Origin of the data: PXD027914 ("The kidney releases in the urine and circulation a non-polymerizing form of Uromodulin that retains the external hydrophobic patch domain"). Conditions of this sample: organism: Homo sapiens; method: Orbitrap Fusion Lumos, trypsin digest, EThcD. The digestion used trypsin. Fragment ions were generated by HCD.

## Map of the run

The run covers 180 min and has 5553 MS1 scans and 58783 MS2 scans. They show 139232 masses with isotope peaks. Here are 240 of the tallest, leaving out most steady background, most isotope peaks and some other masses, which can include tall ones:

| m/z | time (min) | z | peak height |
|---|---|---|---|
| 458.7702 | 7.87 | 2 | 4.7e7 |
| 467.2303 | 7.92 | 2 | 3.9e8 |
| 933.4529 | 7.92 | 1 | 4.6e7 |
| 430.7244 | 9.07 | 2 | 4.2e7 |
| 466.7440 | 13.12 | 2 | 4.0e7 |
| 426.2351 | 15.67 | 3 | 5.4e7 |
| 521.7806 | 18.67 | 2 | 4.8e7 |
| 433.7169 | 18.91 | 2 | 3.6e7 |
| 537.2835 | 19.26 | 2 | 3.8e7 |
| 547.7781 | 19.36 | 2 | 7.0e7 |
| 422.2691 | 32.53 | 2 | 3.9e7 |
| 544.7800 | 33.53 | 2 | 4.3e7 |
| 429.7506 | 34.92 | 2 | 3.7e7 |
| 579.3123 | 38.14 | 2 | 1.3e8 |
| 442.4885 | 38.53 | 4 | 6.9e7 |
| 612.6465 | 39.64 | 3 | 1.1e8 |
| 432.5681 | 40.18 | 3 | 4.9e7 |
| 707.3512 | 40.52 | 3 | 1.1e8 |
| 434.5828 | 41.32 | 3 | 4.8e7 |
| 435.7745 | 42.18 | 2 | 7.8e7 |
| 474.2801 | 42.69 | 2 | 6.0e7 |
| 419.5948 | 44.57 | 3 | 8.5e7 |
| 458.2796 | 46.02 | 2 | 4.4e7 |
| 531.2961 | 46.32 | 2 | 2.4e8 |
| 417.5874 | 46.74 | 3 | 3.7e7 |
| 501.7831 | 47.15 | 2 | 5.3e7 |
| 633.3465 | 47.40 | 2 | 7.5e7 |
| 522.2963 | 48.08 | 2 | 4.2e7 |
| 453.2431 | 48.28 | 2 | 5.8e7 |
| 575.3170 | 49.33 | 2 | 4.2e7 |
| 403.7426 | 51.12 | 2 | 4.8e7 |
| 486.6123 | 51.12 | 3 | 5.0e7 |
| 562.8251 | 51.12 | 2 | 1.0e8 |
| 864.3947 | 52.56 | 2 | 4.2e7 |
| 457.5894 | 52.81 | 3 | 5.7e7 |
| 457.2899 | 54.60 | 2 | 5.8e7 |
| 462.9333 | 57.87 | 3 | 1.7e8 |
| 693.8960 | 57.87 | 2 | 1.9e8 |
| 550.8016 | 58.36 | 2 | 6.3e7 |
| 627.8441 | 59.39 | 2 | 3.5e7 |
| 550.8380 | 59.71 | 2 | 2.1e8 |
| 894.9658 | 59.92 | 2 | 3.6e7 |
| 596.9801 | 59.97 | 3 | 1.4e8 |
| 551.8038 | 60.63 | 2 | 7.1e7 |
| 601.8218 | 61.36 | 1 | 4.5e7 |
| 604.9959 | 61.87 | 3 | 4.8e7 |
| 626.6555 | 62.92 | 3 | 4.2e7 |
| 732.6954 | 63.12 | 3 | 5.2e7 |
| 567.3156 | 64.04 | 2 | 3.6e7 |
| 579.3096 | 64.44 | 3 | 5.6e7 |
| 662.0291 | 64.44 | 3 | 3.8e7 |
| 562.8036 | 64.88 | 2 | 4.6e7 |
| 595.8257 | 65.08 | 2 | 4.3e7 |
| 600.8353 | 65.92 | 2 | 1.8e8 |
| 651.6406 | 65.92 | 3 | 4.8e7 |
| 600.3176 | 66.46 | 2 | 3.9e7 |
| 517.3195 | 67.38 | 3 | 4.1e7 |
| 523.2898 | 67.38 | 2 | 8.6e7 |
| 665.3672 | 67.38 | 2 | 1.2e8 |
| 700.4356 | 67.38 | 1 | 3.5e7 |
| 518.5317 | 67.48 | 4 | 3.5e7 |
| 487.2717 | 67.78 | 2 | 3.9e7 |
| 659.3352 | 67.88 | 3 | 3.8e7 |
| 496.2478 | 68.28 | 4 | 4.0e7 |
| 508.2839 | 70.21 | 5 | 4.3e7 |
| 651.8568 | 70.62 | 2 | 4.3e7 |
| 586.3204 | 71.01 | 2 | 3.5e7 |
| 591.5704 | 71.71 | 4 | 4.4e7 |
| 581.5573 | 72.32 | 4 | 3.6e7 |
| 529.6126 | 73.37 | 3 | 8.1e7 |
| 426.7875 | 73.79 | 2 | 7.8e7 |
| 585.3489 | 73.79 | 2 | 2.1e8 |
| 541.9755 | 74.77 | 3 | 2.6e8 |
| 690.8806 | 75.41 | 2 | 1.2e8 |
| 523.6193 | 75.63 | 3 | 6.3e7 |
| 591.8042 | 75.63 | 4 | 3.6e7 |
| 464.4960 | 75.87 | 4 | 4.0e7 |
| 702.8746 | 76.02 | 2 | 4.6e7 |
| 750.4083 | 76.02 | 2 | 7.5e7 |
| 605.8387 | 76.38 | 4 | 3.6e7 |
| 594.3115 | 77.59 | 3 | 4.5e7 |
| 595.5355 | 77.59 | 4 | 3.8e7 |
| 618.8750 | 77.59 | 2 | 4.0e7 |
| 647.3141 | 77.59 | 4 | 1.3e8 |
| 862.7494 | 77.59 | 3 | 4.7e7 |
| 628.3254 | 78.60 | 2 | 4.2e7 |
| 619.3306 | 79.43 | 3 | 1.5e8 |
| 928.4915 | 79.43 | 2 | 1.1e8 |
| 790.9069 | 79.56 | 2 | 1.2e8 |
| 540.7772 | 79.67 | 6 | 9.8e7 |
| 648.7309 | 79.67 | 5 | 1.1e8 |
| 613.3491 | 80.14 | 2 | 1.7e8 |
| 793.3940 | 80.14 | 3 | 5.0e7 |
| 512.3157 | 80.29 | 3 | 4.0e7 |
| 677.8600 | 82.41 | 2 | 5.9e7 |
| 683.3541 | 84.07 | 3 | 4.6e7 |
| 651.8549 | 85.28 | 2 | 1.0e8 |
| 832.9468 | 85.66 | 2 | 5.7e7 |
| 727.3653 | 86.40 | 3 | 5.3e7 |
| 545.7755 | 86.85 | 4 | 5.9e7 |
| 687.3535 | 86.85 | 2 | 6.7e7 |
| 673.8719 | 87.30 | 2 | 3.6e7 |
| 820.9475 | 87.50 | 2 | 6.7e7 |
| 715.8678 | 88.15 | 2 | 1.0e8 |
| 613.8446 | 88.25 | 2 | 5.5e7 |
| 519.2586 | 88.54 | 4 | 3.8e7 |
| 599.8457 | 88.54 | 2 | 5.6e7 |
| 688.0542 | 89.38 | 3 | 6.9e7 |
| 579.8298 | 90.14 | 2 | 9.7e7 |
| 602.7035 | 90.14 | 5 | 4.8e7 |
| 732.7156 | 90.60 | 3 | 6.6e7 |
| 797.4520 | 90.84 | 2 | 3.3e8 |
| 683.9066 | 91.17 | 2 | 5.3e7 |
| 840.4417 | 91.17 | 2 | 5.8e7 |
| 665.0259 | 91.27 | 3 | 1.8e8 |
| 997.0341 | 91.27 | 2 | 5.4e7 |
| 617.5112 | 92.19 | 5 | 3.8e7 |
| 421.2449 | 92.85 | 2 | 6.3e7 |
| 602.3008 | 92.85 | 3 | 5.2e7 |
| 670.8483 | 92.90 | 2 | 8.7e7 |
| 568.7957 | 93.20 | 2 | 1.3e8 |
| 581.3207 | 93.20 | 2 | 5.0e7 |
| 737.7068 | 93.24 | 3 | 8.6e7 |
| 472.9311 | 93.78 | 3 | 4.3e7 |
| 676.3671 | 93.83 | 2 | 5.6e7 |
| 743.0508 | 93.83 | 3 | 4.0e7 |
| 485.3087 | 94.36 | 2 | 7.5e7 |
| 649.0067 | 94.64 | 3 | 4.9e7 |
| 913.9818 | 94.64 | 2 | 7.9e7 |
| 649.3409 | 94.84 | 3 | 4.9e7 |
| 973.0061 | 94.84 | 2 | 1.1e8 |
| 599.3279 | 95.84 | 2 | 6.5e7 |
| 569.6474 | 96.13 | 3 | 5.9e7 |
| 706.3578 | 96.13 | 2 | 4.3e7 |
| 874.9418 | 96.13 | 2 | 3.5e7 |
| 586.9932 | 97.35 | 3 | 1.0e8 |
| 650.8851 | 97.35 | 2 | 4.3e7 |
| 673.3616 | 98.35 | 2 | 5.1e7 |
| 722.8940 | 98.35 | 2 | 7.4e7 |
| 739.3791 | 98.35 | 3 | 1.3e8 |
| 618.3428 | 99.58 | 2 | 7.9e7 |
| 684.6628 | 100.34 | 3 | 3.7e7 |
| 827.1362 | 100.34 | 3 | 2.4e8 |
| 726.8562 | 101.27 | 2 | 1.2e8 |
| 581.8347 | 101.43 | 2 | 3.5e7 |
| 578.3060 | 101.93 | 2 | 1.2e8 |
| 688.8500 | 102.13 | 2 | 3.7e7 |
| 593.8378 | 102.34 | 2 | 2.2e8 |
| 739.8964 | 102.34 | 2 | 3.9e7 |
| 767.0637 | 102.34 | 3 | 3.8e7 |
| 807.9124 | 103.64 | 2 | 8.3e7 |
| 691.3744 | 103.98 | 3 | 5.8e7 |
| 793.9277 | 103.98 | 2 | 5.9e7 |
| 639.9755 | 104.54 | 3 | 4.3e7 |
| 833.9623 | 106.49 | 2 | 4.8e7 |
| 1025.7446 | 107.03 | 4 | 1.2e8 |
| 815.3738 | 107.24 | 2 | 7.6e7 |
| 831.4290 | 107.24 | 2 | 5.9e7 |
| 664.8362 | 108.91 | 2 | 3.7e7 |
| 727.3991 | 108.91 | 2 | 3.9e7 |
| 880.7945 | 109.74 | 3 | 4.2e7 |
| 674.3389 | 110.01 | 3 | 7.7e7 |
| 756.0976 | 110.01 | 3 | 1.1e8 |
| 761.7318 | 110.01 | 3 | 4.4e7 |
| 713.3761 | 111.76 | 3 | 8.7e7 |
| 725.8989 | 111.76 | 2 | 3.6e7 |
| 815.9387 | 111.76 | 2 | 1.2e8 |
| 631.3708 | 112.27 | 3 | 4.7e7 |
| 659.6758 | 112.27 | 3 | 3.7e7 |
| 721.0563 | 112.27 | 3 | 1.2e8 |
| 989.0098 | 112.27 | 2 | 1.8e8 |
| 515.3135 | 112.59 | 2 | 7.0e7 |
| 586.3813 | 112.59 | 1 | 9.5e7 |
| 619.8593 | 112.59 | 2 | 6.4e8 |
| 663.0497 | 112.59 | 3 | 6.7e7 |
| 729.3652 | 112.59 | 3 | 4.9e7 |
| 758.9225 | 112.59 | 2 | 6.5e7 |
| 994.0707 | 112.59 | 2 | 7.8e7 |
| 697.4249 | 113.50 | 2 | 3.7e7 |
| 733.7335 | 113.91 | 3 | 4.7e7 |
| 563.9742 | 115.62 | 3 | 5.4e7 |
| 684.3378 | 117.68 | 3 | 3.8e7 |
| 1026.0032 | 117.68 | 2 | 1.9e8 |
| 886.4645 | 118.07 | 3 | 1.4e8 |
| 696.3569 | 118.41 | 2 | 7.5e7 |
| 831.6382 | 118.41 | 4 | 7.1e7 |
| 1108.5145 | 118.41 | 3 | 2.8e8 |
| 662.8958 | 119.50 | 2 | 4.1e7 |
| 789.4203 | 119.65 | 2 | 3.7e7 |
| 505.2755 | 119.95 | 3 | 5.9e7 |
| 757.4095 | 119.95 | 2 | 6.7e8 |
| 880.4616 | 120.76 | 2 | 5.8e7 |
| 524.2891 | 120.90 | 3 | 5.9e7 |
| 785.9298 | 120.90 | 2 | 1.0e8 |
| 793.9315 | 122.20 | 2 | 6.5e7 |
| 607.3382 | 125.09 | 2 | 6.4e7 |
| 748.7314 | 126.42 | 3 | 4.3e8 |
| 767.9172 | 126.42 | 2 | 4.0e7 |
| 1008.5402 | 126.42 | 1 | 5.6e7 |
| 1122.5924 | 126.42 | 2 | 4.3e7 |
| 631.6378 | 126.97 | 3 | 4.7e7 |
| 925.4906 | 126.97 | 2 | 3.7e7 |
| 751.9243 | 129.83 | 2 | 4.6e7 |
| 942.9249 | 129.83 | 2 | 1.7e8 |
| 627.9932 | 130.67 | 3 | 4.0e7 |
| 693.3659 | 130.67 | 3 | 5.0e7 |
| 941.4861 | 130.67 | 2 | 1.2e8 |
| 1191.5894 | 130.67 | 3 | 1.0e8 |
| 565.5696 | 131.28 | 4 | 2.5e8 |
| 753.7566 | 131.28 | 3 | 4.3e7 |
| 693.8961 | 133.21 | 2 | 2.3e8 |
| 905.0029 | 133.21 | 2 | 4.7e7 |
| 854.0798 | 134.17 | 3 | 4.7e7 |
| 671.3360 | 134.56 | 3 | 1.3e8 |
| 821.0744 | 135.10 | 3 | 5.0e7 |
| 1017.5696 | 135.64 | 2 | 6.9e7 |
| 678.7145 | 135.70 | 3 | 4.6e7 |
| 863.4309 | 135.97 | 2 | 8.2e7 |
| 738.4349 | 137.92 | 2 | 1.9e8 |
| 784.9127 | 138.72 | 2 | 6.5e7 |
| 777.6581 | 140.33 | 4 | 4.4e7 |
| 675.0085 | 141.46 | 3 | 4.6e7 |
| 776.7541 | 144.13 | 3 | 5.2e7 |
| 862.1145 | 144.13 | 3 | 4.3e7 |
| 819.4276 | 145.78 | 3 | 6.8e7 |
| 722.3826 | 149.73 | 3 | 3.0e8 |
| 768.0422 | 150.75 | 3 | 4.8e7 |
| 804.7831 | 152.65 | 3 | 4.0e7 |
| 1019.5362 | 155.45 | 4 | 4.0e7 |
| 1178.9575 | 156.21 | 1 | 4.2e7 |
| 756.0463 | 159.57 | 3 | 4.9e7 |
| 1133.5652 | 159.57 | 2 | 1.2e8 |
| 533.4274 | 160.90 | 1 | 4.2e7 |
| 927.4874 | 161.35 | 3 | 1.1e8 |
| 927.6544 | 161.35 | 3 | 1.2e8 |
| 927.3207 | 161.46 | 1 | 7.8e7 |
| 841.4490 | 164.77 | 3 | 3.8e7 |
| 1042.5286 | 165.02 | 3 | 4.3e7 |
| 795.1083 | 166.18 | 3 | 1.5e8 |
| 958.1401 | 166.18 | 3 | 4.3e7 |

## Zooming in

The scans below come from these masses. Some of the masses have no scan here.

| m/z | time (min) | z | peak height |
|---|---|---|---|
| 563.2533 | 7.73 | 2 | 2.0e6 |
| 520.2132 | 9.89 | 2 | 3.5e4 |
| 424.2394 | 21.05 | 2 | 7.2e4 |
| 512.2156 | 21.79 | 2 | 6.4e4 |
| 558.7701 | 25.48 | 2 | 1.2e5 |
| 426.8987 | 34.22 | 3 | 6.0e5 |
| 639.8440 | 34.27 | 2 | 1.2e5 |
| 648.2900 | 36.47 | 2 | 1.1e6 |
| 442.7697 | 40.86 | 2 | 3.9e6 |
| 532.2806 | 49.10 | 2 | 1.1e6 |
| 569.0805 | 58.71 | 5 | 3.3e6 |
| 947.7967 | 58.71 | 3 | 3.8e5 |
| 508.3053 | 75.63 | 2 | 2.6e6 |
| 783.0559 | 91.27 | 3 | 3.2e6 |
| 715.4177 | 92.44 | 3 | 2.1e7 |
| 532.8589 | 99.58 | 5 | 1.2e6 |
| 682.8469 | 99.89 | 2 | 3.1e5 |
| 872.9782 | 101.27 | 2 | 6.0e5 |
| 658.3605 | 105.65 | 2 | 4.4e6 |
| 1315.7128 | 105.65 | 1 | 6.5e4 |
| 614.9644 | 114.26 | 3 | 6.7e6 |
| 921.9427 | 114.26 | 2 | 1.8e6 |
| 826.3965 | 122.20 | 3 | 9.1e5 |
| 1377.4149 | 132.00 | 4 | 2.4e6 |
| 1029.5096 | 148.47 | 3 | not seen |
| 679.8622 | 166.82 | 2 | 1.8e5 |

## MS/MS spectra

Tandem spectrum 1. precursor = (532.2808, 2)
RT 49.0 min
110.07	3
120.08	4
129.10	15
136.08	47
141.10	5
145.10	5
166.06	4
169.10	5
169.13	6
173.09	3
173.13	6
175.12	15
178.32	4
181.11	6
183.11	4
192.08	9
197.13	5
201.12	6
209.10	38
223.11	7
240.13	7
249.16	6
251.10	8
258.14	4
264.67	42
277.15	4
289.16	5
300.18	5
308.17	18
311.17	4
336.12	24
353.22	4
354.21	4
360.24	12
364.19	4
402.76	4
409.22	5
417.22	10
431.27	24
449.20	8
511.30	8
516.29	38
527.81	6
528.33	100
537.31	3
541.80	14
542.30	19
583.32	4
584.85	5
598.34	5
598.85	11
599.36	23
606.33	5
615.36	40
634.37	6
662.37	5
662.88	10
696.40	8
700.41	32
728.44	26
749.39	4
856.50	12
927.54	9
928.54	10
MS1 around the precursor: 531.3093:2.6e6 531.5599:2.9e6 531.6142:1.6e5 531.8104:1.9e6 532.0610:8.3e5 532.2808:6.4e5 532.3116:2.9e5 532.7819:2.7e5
Peak assignments: 175.12 -> y1 | 289.16 -> y3 | 417.22 -> y4 | 516.29 -> y5 | 615.36 -> y6 | 728.44 -> y7 | 336.12 -> b3 | 449.20 -> b4 | 136.08 -> imm Y
Peptide candidates:
1. DGYLVVQGGR - 0.99
Probably co-isolated: AHVTKPVVSYIAGVTAPAGKR/4 at m/z 531.31, with 209.10 -> b2 | 308.17 -> b3 | 360.24 -> y3 | 409.22 -> b4 | 431.27 -> y4 | 528.33 -> y5 | 537.31 -> b5 | 599.36 -> y6 | 634.37 -> b6 | 700.41 -> y7 | 856.50 -> y9 | 927.54 -> y10

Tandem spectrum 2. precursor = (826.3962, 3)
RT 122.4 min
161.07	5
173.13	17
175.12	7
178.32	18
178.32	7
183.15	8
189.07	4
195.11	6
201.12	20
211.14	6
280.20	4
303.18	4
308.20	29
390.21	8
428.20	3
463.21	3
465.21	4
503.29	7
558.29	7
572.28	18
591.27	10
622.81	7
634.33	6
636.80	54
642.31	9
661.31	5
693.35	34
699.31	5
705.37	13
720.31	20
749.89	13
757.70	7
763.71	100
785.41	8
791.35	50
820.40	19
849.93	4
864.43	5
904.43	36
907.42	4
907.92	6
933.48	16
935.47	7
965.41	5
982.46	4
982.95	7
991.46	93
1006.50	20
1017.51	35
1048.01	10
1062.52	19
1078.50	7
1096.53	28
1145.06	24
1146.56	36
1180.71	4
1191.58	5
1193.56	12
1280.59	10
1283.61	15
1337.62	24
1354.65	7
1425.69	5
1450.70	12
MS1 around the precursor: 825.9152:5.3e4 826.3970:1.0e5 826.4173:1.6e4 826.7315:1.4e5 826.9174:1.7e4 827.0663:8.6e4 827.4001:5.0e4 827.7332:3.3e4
Peak assignments: 175.12 -> y1 | 303.18 -> y2 | 463.21 -> y3 | 591.27 -> y4 | 720.31 -> y5 | 791.35 -> y6 | 904.43 -> y7 | 1017.51 -> y8 | 1146.56 -> y9 | 1283.61 -> y10 | 642.31 -> y10^2 | 1354.65 -> y11 | 1425.69 -> y12 | 907.42 -> y15^2 | 991.46 -> y17^2 | 1048.01 -> y18^2 | 1096.53 -> y19^2 | 1145.06 -> y20^2 | 763.71 -> y20^3 | 189.07 -> b2 | 1337.62 -> y11-NH3 | 982.46 -> y17-H2O^2 | 982.95 -> y17-NH3^2 | 161.07 -> a2 | 820.40 -> precursor-H2O^3 | 183.15 -> int(PI-CO) | 195.11 -> int(PP) | 211.14 -> int(PI) | 308.20 -> int(PPI) | 428.20 -> int(PAMQ) | 907.92 -> y15^2 iso1
Peptide candidates:
1. GMPPIPAMQEAAHELIAEQC[Carbamidomethyl]QR - 0.99

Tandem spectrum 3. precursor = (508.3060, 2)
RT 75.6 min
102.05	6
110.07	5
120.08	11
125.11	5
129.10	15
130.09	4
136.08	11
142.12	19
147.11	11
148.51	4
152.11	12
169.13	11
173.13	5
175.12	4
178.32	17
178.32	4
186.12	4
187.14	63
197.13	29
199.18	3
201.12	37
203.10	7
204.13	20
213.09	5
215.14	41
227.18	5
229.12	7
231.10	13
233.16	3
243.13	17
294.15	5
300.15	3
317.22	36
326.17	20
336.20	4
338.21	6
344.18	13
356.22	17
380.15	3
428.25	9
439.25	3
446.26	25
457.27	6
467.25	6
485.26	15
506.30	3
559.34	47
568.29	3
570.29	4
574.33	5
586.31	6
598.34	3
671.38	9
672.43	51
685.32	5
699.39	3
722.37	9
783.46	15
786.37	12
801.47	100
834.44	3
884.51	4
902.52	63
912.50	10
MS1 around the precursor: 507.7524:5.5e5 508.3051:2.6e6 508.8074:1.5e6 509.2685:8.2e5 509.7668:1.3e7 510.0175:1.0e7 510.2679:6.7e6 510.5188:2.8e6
Peak assignments: 147.11 -> y1 | 204.13 -> y2 | 317.22 -> y3 | 446.26 -> y4 | 559.34 -> y5 | 672.43 -> y6 | 801.47 -> y7 | 902.52 -> y8 | 215.14 -> b2 | 344.18 -> b3 | 457.27 -> b4 | 699.39 -> b6 | 129.10 -> y1-H2O | 130.09 -> y1-NH3 | 186.12 -> y2-H2O | 428.25 -> y4-H2O | 783.46 -> y7-H2O | 884.51 -> y8-H2O | 197.13 -> b2-H2O | 326.17 -> b3-H2O | 439.25 -> b4-H2O | 187.14 -> a2 | 199.18 -> int(IL-CO) | 203.10 -> int(TE-CO) | 213.09 -> int(TE-H2O) | 227.18 -> int(IL) | 231.10 -> int(TE) | 243.13 -> int(EI) | 300.15 -> int(ELG) | 338.21 -> int(EIL-H2O) | 356.22 -> int(EIL) | 485.26 -> int(EILE) | 102.05 -> imm E
Peptide candidates:
1. LTEILELGK - 0.99

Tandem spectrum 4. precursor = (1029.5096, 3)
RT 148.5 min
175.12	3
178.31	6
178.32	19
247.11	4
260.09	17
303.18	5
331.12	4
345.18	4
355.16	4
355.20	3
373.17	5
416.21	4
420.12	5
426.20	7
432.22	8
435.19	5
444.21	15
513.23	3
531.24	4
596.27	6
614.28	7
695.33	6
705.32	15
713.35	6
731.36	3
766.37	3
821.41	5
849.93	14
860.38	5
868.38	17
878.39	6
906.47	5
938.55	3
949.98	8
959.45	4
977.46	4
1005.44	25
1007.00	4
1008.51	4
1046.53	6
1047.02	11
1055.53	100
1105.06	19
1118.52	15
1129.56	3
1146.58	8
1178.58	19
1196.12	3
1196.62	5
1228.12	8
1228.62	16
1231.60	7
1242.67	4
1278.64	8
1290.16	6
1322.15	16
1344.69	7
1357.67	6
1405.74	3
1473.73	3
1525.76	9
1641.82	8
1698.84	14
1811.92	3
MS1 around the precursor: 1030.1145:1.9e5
Peak assignments: 175.12 -> y1 | 303.18 -> y2 | 432.22 -> y3 | 705.32 -> y6 | 868.38 -> y7 | 1005.44 -> y8 | 1118.52 -> y9 | 1231.60 -> y10 | 1344.69 -> y11 | 1473.73 -> y12 | 1641.82 -> y14 | 821.41 -> y14^2 | 1698.84 -> y15 | 849.93 -> y15^2 | 1811.92 -> y16 | 906.47 -> y16^2 | 949.98 -> y17^2 | 1007.00 -> y18^2 | 1055.53 -> y19^2 | 1105.06 -> y20^2 | 1178.58 -> y21^2 | 1228.12 -> y22^2 | 1278.64 -> y23^2 | 1322.15 -> y24^2 | 1357.67 -> y25^2 | 260.09 -> b3 | 373.17 -> b4 | 444.21 -> b5 | 531.24 -> b6 | 731.36 -> b8 | 878.39 -> b9 | 977.46 -> b10 | 1046.53 -> y19-H2O^2 | 1047.02 -> y19-NH3^2 | 1146.58 -> y21-CH4SO^2 | 1196.12 -> y22-CH4SO^2 | 1290.16 -> y24-CH4SO^2 | 355.16 -> b4-H2O | 426.20 -> b5-H2O | 513.23 -> b6-H2O | 614.28 -> b7-H2O | 713.35 -> b8-H2O | 860.38 -> b9-H2O | 959.45 -> b10-H2O | 345.18 -> a4 | 416.21 -> a5 | 247.11 -> int(VM[Oxidation]) | 355.20 -> int(SLGP) | 435.19 -> int(STVM[Oxidation]) | 1196.62 -> y22-CH4SO^2 iso1 | 1228.62 -> y22^2 iso1
Peptide candidates:
1. SGDLASTVM[Oxidation]VPNSLGPAELLLHYGTDEQR - 0.99

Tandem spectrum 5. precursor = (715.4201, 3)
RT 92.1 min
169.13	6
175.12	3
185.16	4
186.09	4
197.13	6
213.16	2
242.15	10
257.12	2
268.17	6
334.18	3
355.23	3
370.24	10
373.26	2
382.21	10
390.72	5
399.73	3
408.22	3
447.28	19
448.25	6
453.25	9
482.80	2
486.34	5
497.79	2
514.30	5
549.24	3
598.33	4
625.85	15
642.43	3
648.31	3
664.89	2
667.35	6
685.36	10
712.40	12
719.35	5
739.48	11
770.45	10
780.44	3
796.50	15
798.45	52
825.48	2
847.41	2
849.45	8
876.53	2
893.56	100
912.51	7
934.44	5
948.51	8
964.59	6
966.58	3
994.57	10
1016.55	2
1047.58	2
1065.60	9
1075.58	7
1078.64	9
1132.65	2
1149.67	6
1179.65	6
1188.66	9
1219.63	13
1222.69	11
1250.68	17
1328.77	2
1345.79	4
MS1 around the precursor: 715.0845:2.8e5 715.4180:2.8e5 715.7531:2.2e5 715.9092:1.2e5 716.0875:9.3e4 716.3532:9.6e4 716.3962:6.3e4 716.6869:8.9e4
Peak assignments: 175.12 -> y1 | 373.26 -> y3 | 486.34 -> y4 | 642.43 -> y6 | 739.48 -> y7 | 370.24 -> y7^2 | 796.50 -> y8 | 893.56 -> y9 | 447.28 -> y9^2 | 964.59 -> y10 | 482.80 -> y10^2 | 1078.64 -> y11 | 1149.67 -> y12 | 1345.79 -> y14 | 598.33 -> b5 | 685.36 -> b6 | 798.45 -> b7 | 399.73 -> b7^2 | 448.25 -> b8^2 | 994.57 -> b9 | 497.79 -> b9^2 | 1065.60 -> b10 | 1179.65 -> b11 | 1250.68 -> b12 | 625.85 -> b12^2 | 876.53 -> y9-NH3 | 1132.65 -> y12-NH3 | 1328.77 -> y14-NH3 | 664.89 -> y14-NH3^2 | 382.21 -> b3-NH3 | 453.25 -> b4-NH3 | 667.35 -> b6-H2O | 334.18 -> b6-H2O^2 | 780.44 -> b7-H2O | 390.72 -> b7-H2O^2 | 1047.58 -> b10-H2O | 770.45 -> a7 | 966.58 -> a9 | 1222.69 -> a12 | 169.13 -> int(PV-CO) | 185.16 -> int(VI-CO) | 186.09 -> int(AN) | 197.13 -> int(PV) | 213.16 -> int(VI) | 257.12 -> int(ANA) | 268.17 -> int(PVA) | 408.22 -> int(PGPGV)
Peptide candidates:
1. RELAQSLPVANAPGPGVIVVR at M+1 - 0.90

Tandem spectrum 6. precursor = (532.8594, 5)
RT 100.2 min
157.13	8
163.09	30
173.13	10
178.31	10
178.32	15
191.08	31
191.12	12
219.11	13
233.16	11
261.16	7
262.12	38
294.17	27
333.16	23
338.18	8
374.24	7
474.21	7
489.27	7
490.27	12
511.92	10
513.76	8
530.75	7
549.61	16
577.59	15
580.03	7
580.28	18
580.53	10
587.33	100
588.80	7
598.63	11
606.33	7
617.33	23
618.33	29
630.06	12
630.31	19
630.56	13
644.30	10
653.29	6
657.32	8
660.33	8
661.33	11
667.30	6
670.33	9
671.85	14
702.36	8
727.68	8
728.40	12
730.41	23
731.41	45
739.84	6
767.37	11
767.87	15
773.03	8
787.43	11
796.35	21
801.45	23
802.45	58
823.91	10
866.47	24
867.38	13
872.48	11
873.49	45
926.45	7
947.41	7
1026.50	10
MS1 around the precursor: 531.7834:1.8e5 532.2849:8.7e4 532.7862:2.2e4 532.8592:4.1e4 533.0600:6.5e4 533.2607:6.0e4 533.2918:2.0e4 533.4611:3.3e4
Peak assignments: 490.27 -> y4 | 587.33 -> y5 | 294.17 -> y5^2 | 702.36 -> y6 | 926.45 -> y8 | 588.80 -> y10^2 | 670.33 -> y11^2 | 767.37 -> y13^2 | 511.92 -> y13^3 | 823.91 -> y14^2 | 549.61 -> y14^3 | 598.63 -> y15^3 | 773.03 -> y20^3 | 667.30 -> b6 | 796.35 -> b7 | 867.38 -> b8 | 338.18 -> int(SLH) | 767.87 -> y13^2 iso1
Peptide candidates:
1. [Acetyl]-TSLHADEAFLGHYHLSHDPFAPR - 0.99

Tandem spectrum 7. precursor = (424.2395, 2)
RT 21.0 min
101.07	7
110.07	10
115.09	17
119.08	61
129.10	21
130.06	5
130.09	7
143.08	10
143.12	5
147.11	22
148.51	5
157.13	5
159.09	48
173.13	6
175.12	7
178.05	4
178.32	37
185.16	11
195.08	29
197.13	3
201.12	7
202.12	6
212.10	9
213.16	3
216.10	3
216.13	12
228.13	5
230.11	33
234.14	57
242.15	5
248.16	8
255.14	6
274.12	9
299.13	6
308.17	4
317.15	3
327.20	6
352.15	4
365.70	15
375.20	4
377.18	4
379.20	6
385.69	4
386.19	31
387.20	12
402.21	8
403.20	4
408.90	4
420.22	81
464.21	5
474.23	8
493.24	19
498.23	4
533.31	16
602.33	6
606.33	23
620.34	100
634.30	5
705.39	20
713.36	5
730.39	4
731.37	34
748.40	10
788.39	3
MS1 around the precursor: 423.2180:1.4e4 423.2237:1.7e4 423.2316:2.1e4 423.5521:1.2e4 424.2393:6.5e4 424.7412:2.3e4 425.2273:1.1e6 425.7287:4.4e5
Peak assignments: 147.11 -> y1 | 248.16 -> y2 | 379.20 -> y3 | 493.24 -> y4 | 606.33 -> y5 | 705.39 -> y6 | 143.08 -> b2 | 242.15 -> b3 | 129.10 -> y1-H2O | 130.09 -> y1-NH3 | 115.09 -> a2
Peptide candidates:
1. AAVINMTK - 0.90
Probably co-isolated: TQSIWSK/2 at m/z 425.23, with 230.11 -> b2 | 234.14 -> y2 | 317.15 -> b3 | 420.22 -> y3 | 533.31 -> y4 | 620.34 -> y5 | 748.40 -> y6

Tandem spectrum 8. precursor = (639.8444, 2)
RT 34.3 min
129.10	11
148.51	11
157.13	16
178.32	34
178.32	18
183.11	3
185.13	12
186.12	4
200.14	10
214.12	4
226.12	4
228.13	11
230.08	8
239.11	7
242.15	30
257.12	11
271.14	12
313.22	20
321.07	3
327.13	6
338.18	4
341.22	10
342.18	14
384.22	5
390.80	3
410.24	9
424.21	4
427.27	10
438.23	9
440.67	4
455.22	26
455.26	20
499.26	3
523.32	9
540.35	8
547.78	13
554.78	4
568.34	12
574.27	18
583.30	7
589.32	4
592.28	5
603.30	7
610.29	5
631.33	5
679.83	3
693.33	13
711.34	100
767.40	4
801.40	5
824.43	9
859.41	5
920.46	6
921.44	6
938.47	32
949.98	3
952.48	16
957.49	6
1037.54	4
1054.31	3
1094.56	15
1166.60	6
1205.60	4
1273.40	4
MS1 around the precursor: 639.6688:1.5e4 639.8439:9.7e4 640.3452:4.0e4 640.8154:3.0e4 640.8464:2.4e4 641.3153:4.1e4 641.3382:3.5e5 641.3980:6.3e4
Peak assignments: 257.12 -> y2 | 499.26 -> y4 | 711.34 -> y6 | 824.43 -> y7 | 938.47 -> y8 | 1037.54 -> y9 | 1094.56 -> y10 | 547.78 -> y10^2 | 583.30 -> y11^2 | 185.13 -> b2 | 242.15 -> b3 | 341.22 -> b4 | 455.26 -> b5 | 568.34 -> b6 | 239.11 -> y2-H2O | 693.33 -> y6-H2O | 920.46 -> y8-H2O | 921.44 -> y8-NH3 | 438.23 -> b5-NH3 | 157.13 -> a2 | 313.22 -> a4 | 427.27 -> a5 | 540.35 -> a6 | 631.33 -> precursor-NH3^2 | 186.12 -> int(VN-CO) | 200.14 -> int(NI-CO) | 214.12 -> int(VN) | 228.13 -> int(NI) | 230.08 -> int(DN) | 271.14 -> int(GVN) | 327.13 -> int(PDN) | 342.18 -> int(AGVN) | 384.22 -> int(GVNI) | 455.22 -> int(PDNK) | 592.28 -> int(PDNKH)
Peptide candidates:
1. IAGVNIPDNKHT - 0.99

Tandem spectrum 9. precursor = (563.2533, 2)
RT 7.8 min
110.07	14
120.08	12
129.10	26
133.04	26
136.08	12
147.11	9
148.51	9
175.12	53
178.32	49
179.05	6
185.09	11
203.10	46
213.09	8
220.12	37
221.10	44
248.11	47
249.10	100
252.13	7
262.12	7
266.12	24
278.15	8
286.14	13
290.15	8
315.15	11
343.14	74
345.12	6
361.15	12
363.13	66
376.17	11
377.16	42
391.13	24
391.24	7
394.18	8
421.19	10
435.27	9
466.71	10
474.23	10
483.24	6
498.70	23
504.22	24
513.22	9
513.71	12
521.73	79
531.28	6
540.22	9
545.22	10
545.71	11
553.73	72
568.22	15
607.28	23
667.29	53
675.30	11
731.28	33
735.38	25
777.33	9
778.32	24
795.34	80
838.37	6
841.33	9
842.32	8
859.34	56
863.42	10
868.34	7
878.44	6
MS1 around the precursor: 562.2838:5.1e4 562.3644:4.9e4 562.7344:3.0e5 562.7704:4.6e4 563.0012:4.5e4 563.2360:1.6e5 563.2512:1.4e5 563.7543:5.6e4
Peak assignments: no assignments
Peptide candidates: no peptide assigned

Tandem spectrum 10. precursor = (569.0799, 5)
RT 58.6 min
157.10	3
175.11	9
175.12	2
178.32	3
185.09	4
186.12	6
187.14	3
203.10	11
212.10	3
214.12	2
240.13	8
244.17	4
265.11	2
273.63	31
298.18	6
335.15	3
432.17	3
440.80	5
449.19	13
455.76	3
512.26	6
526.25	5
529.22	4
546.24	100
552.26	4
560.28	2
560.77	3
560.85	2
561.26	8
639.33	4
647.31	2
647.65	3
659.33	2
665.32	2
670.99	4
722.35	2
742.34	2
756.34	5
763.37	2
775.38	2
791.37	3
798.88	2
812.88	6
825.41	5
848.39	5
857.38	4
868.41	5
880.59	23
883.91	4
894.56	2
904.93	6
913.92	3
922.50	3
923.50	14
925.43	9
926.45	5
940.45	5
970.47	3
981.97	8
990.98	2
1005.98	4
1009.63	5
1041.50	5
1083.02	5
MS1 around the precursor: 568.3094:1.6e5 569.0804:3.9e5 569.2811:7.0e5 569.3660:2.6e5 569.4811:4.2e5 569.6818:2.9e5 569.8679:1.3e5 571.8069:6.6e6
Peak assignments: 175.12 -> y1 | 335.15 -> y2 | 449.19 -> y3 | 546.24 -> y4 | 273.63 -> y4^2 | 659.33 -> y5 | 203.10 -> b2 | 857.38 -> b16^2 | 913.92 -> b17^2 | 970.47 -> b18^2 | 647.31 -> b18^3 | 1005.98 -> b19^2 | 670.99 -> b19^3 | 1041.50 -> b20^2 | 432.17 -> y3-NH3 | 529.22 -> y4-NH3 | 265.11 -> y4-NH3^2 | 185.09 -> b2-H2O | 298.18 -> b3-H2O | 1083.02 -> b21-H2O^2 | 175.11 -> a2 | 212.10 -> int(PN) | 647.65 -> b18^3 iso1
Peptide candidates:
1. TTLNGEGLQHEDGHSHILAATIPNC[Carbamidomethyl]R - 0.45
2. TTLNGEGLQHEDGHSHLLAATIPNC[Carbamidomethyl]R - 0.45
I/L variants: identical fragment masses.

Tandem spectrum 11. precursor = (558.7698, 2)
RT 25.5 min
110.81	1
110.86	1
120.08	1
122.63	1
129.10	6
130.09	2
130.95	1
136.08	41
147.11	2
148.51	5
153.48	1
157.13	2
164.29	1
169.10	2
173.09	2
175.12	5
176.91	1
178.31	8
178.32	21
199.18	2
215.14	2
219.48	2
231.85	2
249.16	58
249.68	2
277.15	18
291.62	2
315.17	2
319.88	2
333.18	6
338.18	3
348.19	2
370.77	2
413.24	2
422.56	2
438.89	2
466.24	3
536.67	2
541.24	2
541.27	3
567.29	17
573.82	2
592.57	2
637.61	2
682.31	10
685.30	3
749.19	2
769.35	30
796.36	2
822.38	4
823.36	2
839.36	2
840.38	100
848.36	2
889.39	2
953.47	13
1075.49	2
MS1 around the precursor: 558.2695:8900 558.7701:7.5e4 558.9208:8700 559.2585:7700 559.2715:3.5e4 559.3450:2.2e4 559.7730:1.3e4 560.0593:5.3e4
Peak assignments: 175.12 -> y1 | 338.18 -> y2 | 466.24 -> y3 | 567.29 -> y4 | 682.31 -> y5 | 769.35 -> y6 | 840.38 -> y7 | 953.47 -> y8 | 277.15 -> b2 | 348.19 -> b3 | 822.38 -> y7-H2O | 823.36 -> y7-NH3 | 249.16 -> a2 | 136.08 -> imm Y
Peptide candidates:
1. YLASDTQYR - 0.99

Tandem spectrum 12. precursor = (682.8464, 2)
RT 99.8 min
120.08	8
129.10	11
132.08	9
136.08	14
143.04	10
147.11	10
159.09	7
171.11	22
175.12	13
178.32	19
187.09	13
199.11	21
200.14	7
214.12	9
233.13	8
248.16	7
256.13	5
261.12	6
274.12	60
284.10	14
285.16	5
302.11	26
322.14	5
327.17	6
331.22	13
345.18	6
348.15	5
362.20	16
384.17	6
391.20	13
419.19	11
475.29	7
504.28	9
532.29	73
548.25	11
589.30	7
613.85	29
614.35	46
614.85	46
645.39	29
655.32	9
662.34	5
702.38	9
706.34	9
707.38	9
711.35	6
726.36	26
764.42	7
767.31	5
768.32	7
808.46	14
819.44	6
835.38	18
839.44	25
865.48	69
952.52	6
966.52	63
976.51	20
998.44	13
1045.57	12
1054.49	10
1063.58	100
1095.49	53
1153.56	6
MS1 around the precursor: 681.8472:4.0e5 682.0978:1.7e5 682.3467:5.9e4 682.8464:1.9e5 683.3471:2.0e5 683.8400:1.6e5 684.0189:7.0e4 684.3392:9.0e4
Peak assignments: 147.11 -> y1 | 248.16 -> y2 | 362.20 -> y3 | 475.29 -> y4 | 645.39 -> y6 | 808.46 -> y7 | 865.48 -> y8 | 966.52 -> y9 | 1063.58 -> y10 | 532.29 -> y10^2 | 302.11 -> b2 | 129.10 -> y1-H2O | 345.18 -> y3-NH3 | 1045.57 -> y10-H2O | 284.10 -> b2-H2O | 274.12 -> a2 | 171.11 -> int(IG) | 199.11 -> int(PT) | 256.13 -> int(PTG) | 285.16 -> int(GIN) | 322.14 -> int(TGY) | 391.20 -> int(GYIG) | 419.19 -> int(PTGY) | 589.30 -> int(PTGYIG) | 136.08 -> imm Y | 159.09 -> imm W
Peptide candidates:
1. DWPTGYIGINTK - 0.75
2. DWPTGYLGINTK - 0.25
I/L variants: identical fragment masses.

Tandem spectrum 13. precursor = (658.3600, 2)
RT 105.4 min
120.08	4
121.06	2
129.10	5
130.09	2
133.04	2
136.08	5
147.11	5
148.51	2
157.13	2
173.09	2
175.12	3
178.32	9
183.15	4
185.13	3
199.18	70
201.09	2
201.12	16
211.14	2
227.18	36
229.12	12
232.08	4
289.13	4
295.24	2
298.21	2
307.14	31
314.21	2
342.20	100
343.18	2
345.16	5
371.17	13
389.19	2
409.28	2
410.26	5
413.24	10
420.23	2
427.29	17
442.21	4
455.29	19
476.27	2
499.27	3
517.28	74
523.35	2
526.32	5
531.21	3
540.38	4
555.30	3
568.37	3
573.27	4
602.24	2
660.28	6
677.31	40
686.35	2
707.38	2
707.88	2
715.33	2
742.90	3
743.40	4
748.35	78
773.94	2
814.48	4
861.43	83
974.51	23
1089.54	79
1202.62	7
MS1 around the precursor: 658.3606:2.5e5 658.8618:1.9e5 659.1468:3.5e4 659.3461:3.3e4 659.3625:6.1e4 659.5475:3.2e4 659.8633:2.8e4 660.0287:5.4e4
Peak assignments: 147.11 -> y1 | 307.14 -> y2 | 420.23 -> y3 | 517.28 -> y4 | 677.31 -> y5 | 748.35 -> y6 | 861.43 -> y7 | 974.51 -> y8 | 1089.54 -> y9 | 1202.62 -> y10 | 227.18 -> b2 | 342.20 -> b3 | 455.29 -> b4 | 568.37 -> b5 | 129.10 -> y1-H2O | 130.09 -> y1-NH3 | 289.13 -> y2-H2O | 499.27 -> y4-H2O | 660.28 -> y5-NH3 | 199.18 -> a2 | 314.21 -> a3 | 427.29 -> a4 | 540.38 -> a5 | 157.13 -> int(LA-CO) | 183.15 -> int(PI-CO) | 185.13 -> int(LA) | 201.12 -> int(LD-CO) | 211.14 -> int(PI) | 229.12 -> int(LD) | 232.08 -> int(AC[Carbamidomethyl]) | 298.21 -> int(ILA) | 345.16 -> int(LAC[Carbamidomethyl]) | 371.17 -> int(C[Carbamidomethyl]PI) | 413.24 -> int(DILA) | 442.21 -> int(LAC[Carbamidomethyl]P) | 531.21 -> int(C[Carbamidomethyl]PIC[Carbamidomethyl]) | 133.04 -> imm C(cam)
Peptide candidates:
1. LLDILAC[Carbamidomethyl]PIC[Carbamidomethyl]K - 0.99

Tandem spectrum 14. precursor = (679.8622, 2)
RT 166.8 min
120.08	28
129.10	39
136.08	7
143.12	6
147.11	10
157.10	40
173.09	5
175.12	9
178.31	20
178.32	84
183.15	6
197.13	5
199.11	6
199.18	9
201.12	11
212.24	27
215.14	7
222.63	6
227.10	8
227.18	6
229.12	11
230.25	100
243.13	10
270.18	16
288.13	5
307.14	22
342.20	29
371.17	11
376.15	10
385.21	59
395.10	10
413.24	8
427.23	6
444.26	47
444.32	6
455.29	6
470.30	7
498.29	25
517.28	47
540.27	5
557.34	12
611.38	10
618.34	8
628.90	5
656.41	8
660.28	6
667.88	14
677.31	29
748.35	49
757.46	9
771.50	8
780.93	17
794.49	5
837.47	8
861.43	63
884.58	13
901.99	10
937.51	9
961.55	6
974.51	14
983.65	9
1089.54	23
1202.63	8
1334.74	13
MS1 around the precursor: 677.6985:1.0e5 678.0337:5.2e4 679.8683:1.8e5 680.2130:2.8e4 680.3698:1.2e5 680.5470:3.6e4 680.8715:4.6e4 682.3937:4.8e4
Compared with scan 13, this peptide measures about 43.00 Da heavier. The peaks in common include that scan's y2, y4, y5, y6, y7, y8, y9 and y10. Moved by the same mass: that scan's b2 to 270.18, b3 to 385.21, b4 to 498.29, b5 to 611.38.
Peak assignments: 147.11 -> y1 | 307.14 -> y2 | 517.28 -> y4 | 677.31 -> y5 | 748.35 -> y6 | 861.43 -> y7 | 974.51 -> y8 | 1089.54 -> y9 | 1202.63 -> y10 | 157.10 -> b1 | 270.18 -> b2 | 385.21 -> b3 | 498.29 -> b4 | 611.38 -> b5 | 660.28 -> y5-NH3 | 129.10 -> a1 | 470.30 -> a4 | 199.18 -> int(IL-CO) | 201.12 -> int(LD-CO) | 227.18 -> int(IL) | 229.12 -> int(LD) | 342.20 -> int(LDI) | 371.17 -> int(C[Carbamidomethyl]PI) | 413.24 -> int(DILA) | 455.29 -> int(LDIL)
Peptide candidates:
1. [Carbamyl]-LLDILAC[Carbamidomethyl]PIC[Carbamidomethyl]K - 0.90

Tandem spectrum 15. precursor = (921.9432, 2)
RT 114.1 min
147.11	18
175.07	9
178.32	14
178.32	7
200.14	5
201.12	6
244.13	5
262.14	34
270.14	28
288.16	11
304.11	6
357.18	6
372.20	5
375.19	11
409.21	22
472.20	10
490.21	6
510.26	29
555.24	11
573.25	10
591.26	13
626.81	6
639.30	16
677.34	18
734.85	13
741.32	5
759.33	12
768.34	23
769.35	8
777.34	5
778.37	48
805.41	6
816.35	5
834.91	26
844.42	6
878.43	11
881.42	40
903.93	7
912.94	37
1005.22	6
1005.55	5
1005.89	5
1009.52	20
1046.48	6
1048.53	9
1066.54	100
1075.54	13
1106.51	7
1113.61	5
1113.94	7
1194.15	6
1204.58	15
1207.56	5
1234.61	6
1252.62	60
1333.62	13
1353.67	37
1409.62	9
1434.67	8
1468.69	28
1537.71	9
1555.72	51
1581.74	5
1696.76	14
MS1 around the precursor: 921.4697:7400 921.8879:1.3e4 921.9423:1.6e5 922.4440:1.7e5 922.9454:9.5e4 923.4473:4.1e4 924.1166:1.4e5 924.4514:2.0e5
Peak assignments: 147.11 -> y1 | 262.14 -> y2 | 409.21 -> y3 | 510.26 -> y4 | 639.30 -> y5 | 768.34 -> y6 | 881.42 -> y7 | 1009.52 -> y8 | 1066.54 -> y9 | 1252.62 -> y10 | 626.81 -> y10^2 | 1353.67 -> y11 | 677.34 -> y11^2 | 1468.69 -> y12 | 734.85 -> y12^2 | 1555.72 -> y13 | 778.37 -> y13^2 | 834.91 -> y14^2 | 878.43 -> y15^2 | 175.07 -> b2 | 288.16 -> b3 | 375.19 -> b4 | 490.21 -> b5 | 591.26 -> b6 | 777.34 -> b7 | 1075.54 -> b10 | 1204.58 -> b11 | 1333.62 -> b12 | 1434.67 -> b13 | 1581.74 -> b14 | 1696.76 -> b15 | 244.13 -> y2-H2O | 1048.53 -> y9-H2O | 1234.61 -> y10-H2O | 1537.71 -> y13-H2O | 270.14 -> b3-H2O | 357.18 -> b4-H2O | 472.20 -> b5-H2O | 573.25 -> b6-H2O | 759.33 -> b7-H2O | 816.35 -> b8-H2O | 912.94 -> precursor-H2O^2 | 201.12 -> int(SI) | 304.11 -> int(SDT) | 372.20 -> int(WGK)
Peptide candidates:
1. SSISDTWGKLEETFDK - 0.99

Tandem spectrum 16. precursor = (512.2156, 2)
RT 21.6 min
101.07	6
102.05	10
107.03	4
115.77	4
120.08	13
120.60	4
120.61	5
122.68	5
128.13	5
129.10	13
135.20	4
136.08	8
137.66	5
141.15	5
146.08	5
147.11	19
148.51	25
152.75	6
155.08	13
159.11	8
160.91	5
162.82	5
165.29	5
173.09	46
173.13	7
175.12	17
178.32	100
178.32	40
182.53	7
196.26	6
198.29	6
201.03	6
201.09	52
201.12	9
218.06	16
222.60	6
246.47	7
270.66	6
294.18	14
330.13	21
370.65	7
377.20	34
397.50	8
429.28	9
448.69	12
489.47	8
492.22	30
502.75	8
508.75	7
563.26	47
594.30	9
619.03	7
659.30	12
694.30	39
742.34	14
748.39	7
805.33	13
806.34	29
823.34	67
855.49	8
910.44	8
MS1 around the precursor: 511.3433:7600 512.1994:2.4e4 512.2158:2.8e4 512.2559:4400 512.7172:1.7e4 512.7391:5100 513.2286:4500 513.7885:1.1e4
Peak assignments: 175.12 -> y1 | 377.20 -> y3 | 492.22 -> y4 | 563.26 -> y5 | 694.30 -> y6 | 823.34 -> y7 | 201.09 -> b2 | 330.13 -> b3 | 805.33 -> y7-H2O | 173.09 -> a2 | 102.05 -> imm E
Peptide candidates:
1. AEEMADAMR - 0.99

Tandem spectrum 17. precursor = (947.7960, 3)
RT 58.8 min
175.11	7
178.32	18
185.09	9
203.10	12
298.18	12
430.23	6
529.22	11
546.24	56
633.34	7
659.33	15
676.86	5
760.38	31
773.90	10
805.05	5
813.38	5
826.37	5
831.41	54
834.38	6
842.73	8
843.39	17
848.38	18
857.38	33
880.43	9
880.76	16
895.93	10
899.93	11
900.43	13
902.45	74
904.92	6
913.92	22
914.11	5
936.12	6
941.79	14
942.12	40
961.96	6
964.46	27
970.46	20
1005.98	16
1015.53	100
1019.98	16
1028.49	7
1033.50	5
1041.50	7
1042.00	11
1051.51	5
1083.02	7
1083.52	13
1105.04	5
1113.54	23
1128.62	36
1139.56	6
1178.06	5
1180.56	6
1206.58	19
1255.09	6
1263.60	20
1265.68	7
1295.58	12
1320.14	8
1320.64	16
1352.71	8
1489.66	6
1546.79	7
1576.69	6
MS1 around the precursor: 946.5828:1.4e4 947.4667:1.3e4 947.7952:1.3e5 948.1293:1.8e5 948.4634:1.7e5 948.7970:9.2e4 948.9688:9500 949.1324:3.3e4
Peak assignments: 546.24 -> y4 | 659.33 -> y5 | 760.38 -> y6 | 831.41 -> y7 | 902.45 -> y8 | 1015.53 -> y9 | 1128.62 -> y10 | 1265.68 -> y11 | 633.34 -> y11^2 | 1352.71 -> y12 | 676.86 -> y12^2 | 1546.79 -> y14 | 773.90 -> y14^2 | 895.93 -> y16^2 | 964.46 -> y17^2 | 1028.49 -> y18^2 | 1113.54 -> y20^2 | 1178.06 -> y21^2 | 1206.58 -> y22^2 | 1263.60 -> y23^2 | 842.73 -> y23^3 | 1320.14 -> y24^2 | 880.43 -> y24^3 | 914.11 -> y25^3 | 203.10 -> b2 | 430.23 -> b4 | 1051.51 -> b10 | 1180.56 -> b11 | 1295.58 -> b12 | 1489.66 -> b14 | 1576.69 -> b15 | 857.38 -> b16^2 | 913.92 -> b17^2 | 970.46 -> b18^2 | 1005.98 -> b19^2 | 1041.50 -> b20^2 | 529.22 -> y4-NH3 | 1019.98 -> y18-NH3^2 | 1105.04 -> y20-NH3^2 | 1255.09 -> y23-NH3^2 | 185.09 -> b2-H2O | 298.18 -> b3-H2O | 1033.50 -> b10-H2O | 848.38 -> b16-H2O^2 | 904.92 -> b17-H2O^2 | 961.96 -> b18-NH3^2 | 1083.02 -> b21-H2O^2 | 1083.52 -> b21-NH3^2 | 1139.56 -> b22-H2O^2 | 175.11 -> a2 | 941.79 -> precursor-H2O^3 | 942.12 -> precursor-NH3^3 | 880.76 -> y24^3 iso1 | 1042.00 -> b20^2 iso1 | 1320.64 -> y24^2 iso1
Peptide candidates:
1. TTLNGEGLQHEDGHSHILAATIPNC[Carbamidomethyl]R - 0.50
2. TTLNGEGLQHEDGHSHLLAATIPNC[Carbamidomethyl]R - 0.50
I/L variants: identical fragment masses.

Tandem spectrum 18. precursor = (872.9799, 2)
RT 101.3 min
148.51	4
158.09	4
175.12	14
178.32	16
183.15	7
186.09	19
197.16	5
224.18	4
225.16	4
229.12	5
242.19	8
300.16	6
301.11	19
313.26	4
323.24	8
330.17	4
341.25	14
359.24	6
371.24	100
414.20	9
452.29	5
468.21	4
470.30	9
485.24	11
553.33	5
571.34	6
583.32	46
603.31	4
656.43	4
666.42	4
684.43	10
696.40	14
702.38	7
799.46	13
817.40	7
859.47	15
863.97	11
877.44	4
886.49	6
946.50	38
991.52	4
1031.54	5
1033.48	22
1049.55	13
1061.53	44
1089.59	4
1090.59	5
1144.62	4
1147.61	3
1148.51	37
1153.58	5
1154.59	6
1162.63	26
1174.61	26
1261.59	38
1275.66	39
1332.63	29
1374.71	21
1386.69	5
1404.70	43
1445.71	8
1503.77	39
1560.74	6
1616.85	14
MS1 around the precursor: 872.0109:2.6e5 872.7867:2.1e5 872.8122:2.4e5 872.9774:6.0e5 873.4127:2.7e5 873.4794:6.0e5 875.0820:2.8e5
Peak assignments: 175.12 -> y1 | 371.24 -> y3 | 583.32 -> y5 | 696.40 -> y6 | 859.47 -> y7 | 946.50 -> y8 | 1061.53 -> y9 | 1174.61 -> y10 | 1275.66 -> y11 | 1404.70 -> y12 | 1503.77 -> y13 | 1616.85 -> y14 | 242.19 -> b2 | 341.25 -> b3 | 470.30 -> b4 | 571.34 -> b5 | 684.43 -> b6 | 799.46 -> b7 | 886.49 -> b8 | 1049.55 -> b9 | 1162.63 -> b10 | 1374.71 -> b12 | 158.09 -> y1-NH3 | 1386.69 -> y12-H2O | 224.18 -> b2-H2O | 225.16 -> b2-NH3 | 323.24 -> b3-H2O | 452.29 -> b4-H2O | 553.33 -> b5-H2O | 666.42 -> b6-H2O | 1031.54 -> b9-H2O | 1144.62 -> b10-H2O | 313.26 -> a3 | 656.43 -> a6 | 863.97 -> precursor-H2O^2 | 229.12 -> int(VE) | 330.17 -> int(VET)
Peptide candidates:
1. KLVETLDSYIPDPVR - 0.99

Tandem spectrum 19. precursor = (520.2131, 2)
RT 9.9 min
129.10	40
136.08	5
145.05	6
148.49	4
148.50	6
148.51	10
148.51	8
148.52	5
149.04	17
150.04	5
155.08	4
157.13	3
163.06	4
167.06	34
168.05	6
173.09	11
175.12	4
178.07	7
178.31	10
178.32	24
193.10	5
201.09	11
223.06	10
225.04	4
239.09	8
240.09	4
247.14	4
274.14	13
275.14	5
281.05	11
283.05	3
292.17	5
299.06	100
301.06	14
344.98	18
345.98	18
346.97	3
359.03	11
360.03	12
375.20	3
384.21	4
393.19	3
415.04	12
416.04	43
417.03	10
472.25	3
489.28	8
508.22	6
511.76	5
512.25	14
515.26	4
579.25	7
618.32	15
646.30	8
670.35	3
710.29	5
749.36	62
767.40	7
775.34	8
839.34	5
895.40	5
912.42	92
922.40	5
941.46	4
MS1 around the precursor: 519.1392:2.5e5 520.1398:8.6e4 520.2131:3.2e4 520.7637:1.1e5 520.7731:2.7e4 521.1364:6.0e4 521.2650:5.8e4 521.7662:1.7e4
Against scan 16, this peptide measures about 16.00 Da heavier. The peaks in common include that scan's b2 and y1. Moved by the same mass: scan 16's y3 to 393.19, y4 to 508.22, y5 to 579.25, y6 to 710.29, y7 to 839.34.
Peak assignments: 175.12 -> y1 | 393.19 -> y3 | 508.22 -> y4 | 579.25 -> y5 | 710.29 -> y6 | 839.34 -> y7 | 201.09 -> b2 | 515.26 -> y5-CH4SO | 646.30 -> y6-CH4SO | 775.34 -> y7-CH4SO | 173.09 -> a2
Peptide candidates:
1. AEEMADAM[Oxidation]R - 0.90

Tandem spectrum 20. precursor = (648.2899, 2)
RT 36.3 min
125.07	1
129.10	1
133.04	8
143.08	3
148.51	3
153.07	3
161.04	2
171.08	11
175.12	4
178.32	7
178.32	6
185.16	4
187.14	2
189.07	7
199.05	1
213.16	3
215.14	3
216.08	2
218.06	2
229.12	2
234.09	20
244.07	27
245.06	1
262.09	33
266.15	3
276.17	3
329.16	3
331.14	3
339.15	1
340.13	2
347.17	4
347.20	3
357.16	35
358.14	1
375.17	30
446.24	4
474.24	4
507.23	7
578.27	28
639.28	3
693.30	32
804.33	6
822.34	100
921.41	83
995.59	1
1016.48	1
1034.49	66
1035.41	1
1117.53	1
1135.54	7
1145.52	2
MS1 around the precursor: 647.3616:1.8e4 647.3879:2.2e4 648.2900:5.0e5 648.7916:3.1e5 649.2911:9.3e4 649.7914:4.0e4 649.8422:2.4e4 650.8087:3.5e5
Peak assignments: 175.12 -> y1 | 276.17 -> y2 | 347.20 -> y3 | 507.23 -> y4 | 578.27 -> y5 | 693.30 -> y6 | 822.34 -> y7 | 921.41 -> y8 | 1034.49 -> y9 | 1135.54 -> y10 | 262.09 -> b2 | 375.17 -> b3 | 474.24 -> b4 | 804.33 -> y7-H2O | 1016.48 -> y9-H2O | 1117.53 -> y10-H2O | 244.07 -> b2-H2O | 357.16 -> b3-H2O | 133.04 -> a1 | 234.09 -> a2 | 347.17 -> a3 | 446.24 -> a4 | 639.28 -> precursor-H2O^2 | 185.16 -> int(LV-CO) | 187.14 -> int(TL-CO) | 213.16 -> int(LV) | 215.14 -> int(TL) | 229.12 -> int(VE)
Peptide candidates:
1. C[Carbamidomethyl]TLVEDAC[Carbamidomethyl]ATR - 0.99

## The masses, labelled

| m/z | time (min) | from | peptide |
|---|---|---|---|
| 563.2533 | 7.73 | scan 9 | unassigned |
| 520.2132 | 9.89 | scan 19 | AEEMADAM[Oxidation]R |
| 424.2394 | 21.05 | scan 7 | AAVINMTK |
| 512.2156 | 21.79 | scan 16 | AEEMADAMR |
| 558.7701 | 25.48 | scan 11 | YLASDTQYR |
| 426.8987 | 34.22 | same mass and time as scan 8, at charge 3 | IAGVNIPDNKHT |
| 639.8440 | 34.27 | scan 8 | IAGVNIPDNKHT |
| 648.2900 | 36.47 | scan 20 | C[Carbamidomethyl]TLVEDAC[Carbamidomethyl]ATR |
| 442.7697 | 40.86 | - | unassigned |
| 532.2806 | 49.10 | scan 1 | DGYLVVQGGR |
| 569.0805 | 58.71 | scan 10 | TTLNGEGLQHEDGHSHILAATIPNC[Carbamidomethyl]R (I or L uncertain) |
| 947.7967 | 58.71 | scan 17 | TTLNGEGLQHEDGHSHILAATIPNC[Carbamidomethyl]R (I or L uncertain) |
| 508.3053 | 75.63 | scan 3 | LTEILELGK |
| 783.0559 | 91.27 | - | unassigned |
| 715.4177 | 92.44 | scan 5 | RELAQSLPVANAPGPGVIVVR at M+1 |
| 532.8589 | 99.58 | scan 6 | [Acetyl]-TSLHADEAFLGHYHLSHDPFAPR |
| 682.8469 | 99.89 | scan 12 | DWPTGYIGINTK (I or L uncertain) |
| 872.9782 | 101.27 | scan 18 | KLVETLDSYIPDPVR |
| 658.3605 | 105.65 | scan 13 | LLDILAC[Carbamidomethyl]PIC[Carbamidomethyl]K |
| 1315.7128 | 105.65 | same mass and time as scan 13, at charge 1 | LLDILAC[Carbamidomethyl]PIC[Carbamidomethyl]K |
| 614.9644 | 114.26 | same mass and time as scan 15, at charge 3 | SSISDTWGKLEETFDK |
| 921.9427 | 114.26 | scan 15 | SSISDTWGKLEETFDK |
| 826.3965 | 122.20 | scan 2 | GMPPIPAMQEAAHELIAEQC[Carbamidomethyl]QR |
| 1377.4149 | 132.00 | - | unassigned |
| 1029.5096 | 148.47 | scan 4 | SGDLASTVM[Oxidation]VPNSLGPAELLLHYGTDEQR |
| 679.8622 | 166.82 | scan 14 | [Carbamyl]-LLDILAC[Carbamidomethyl]PIC[Carbamidomethyl]K |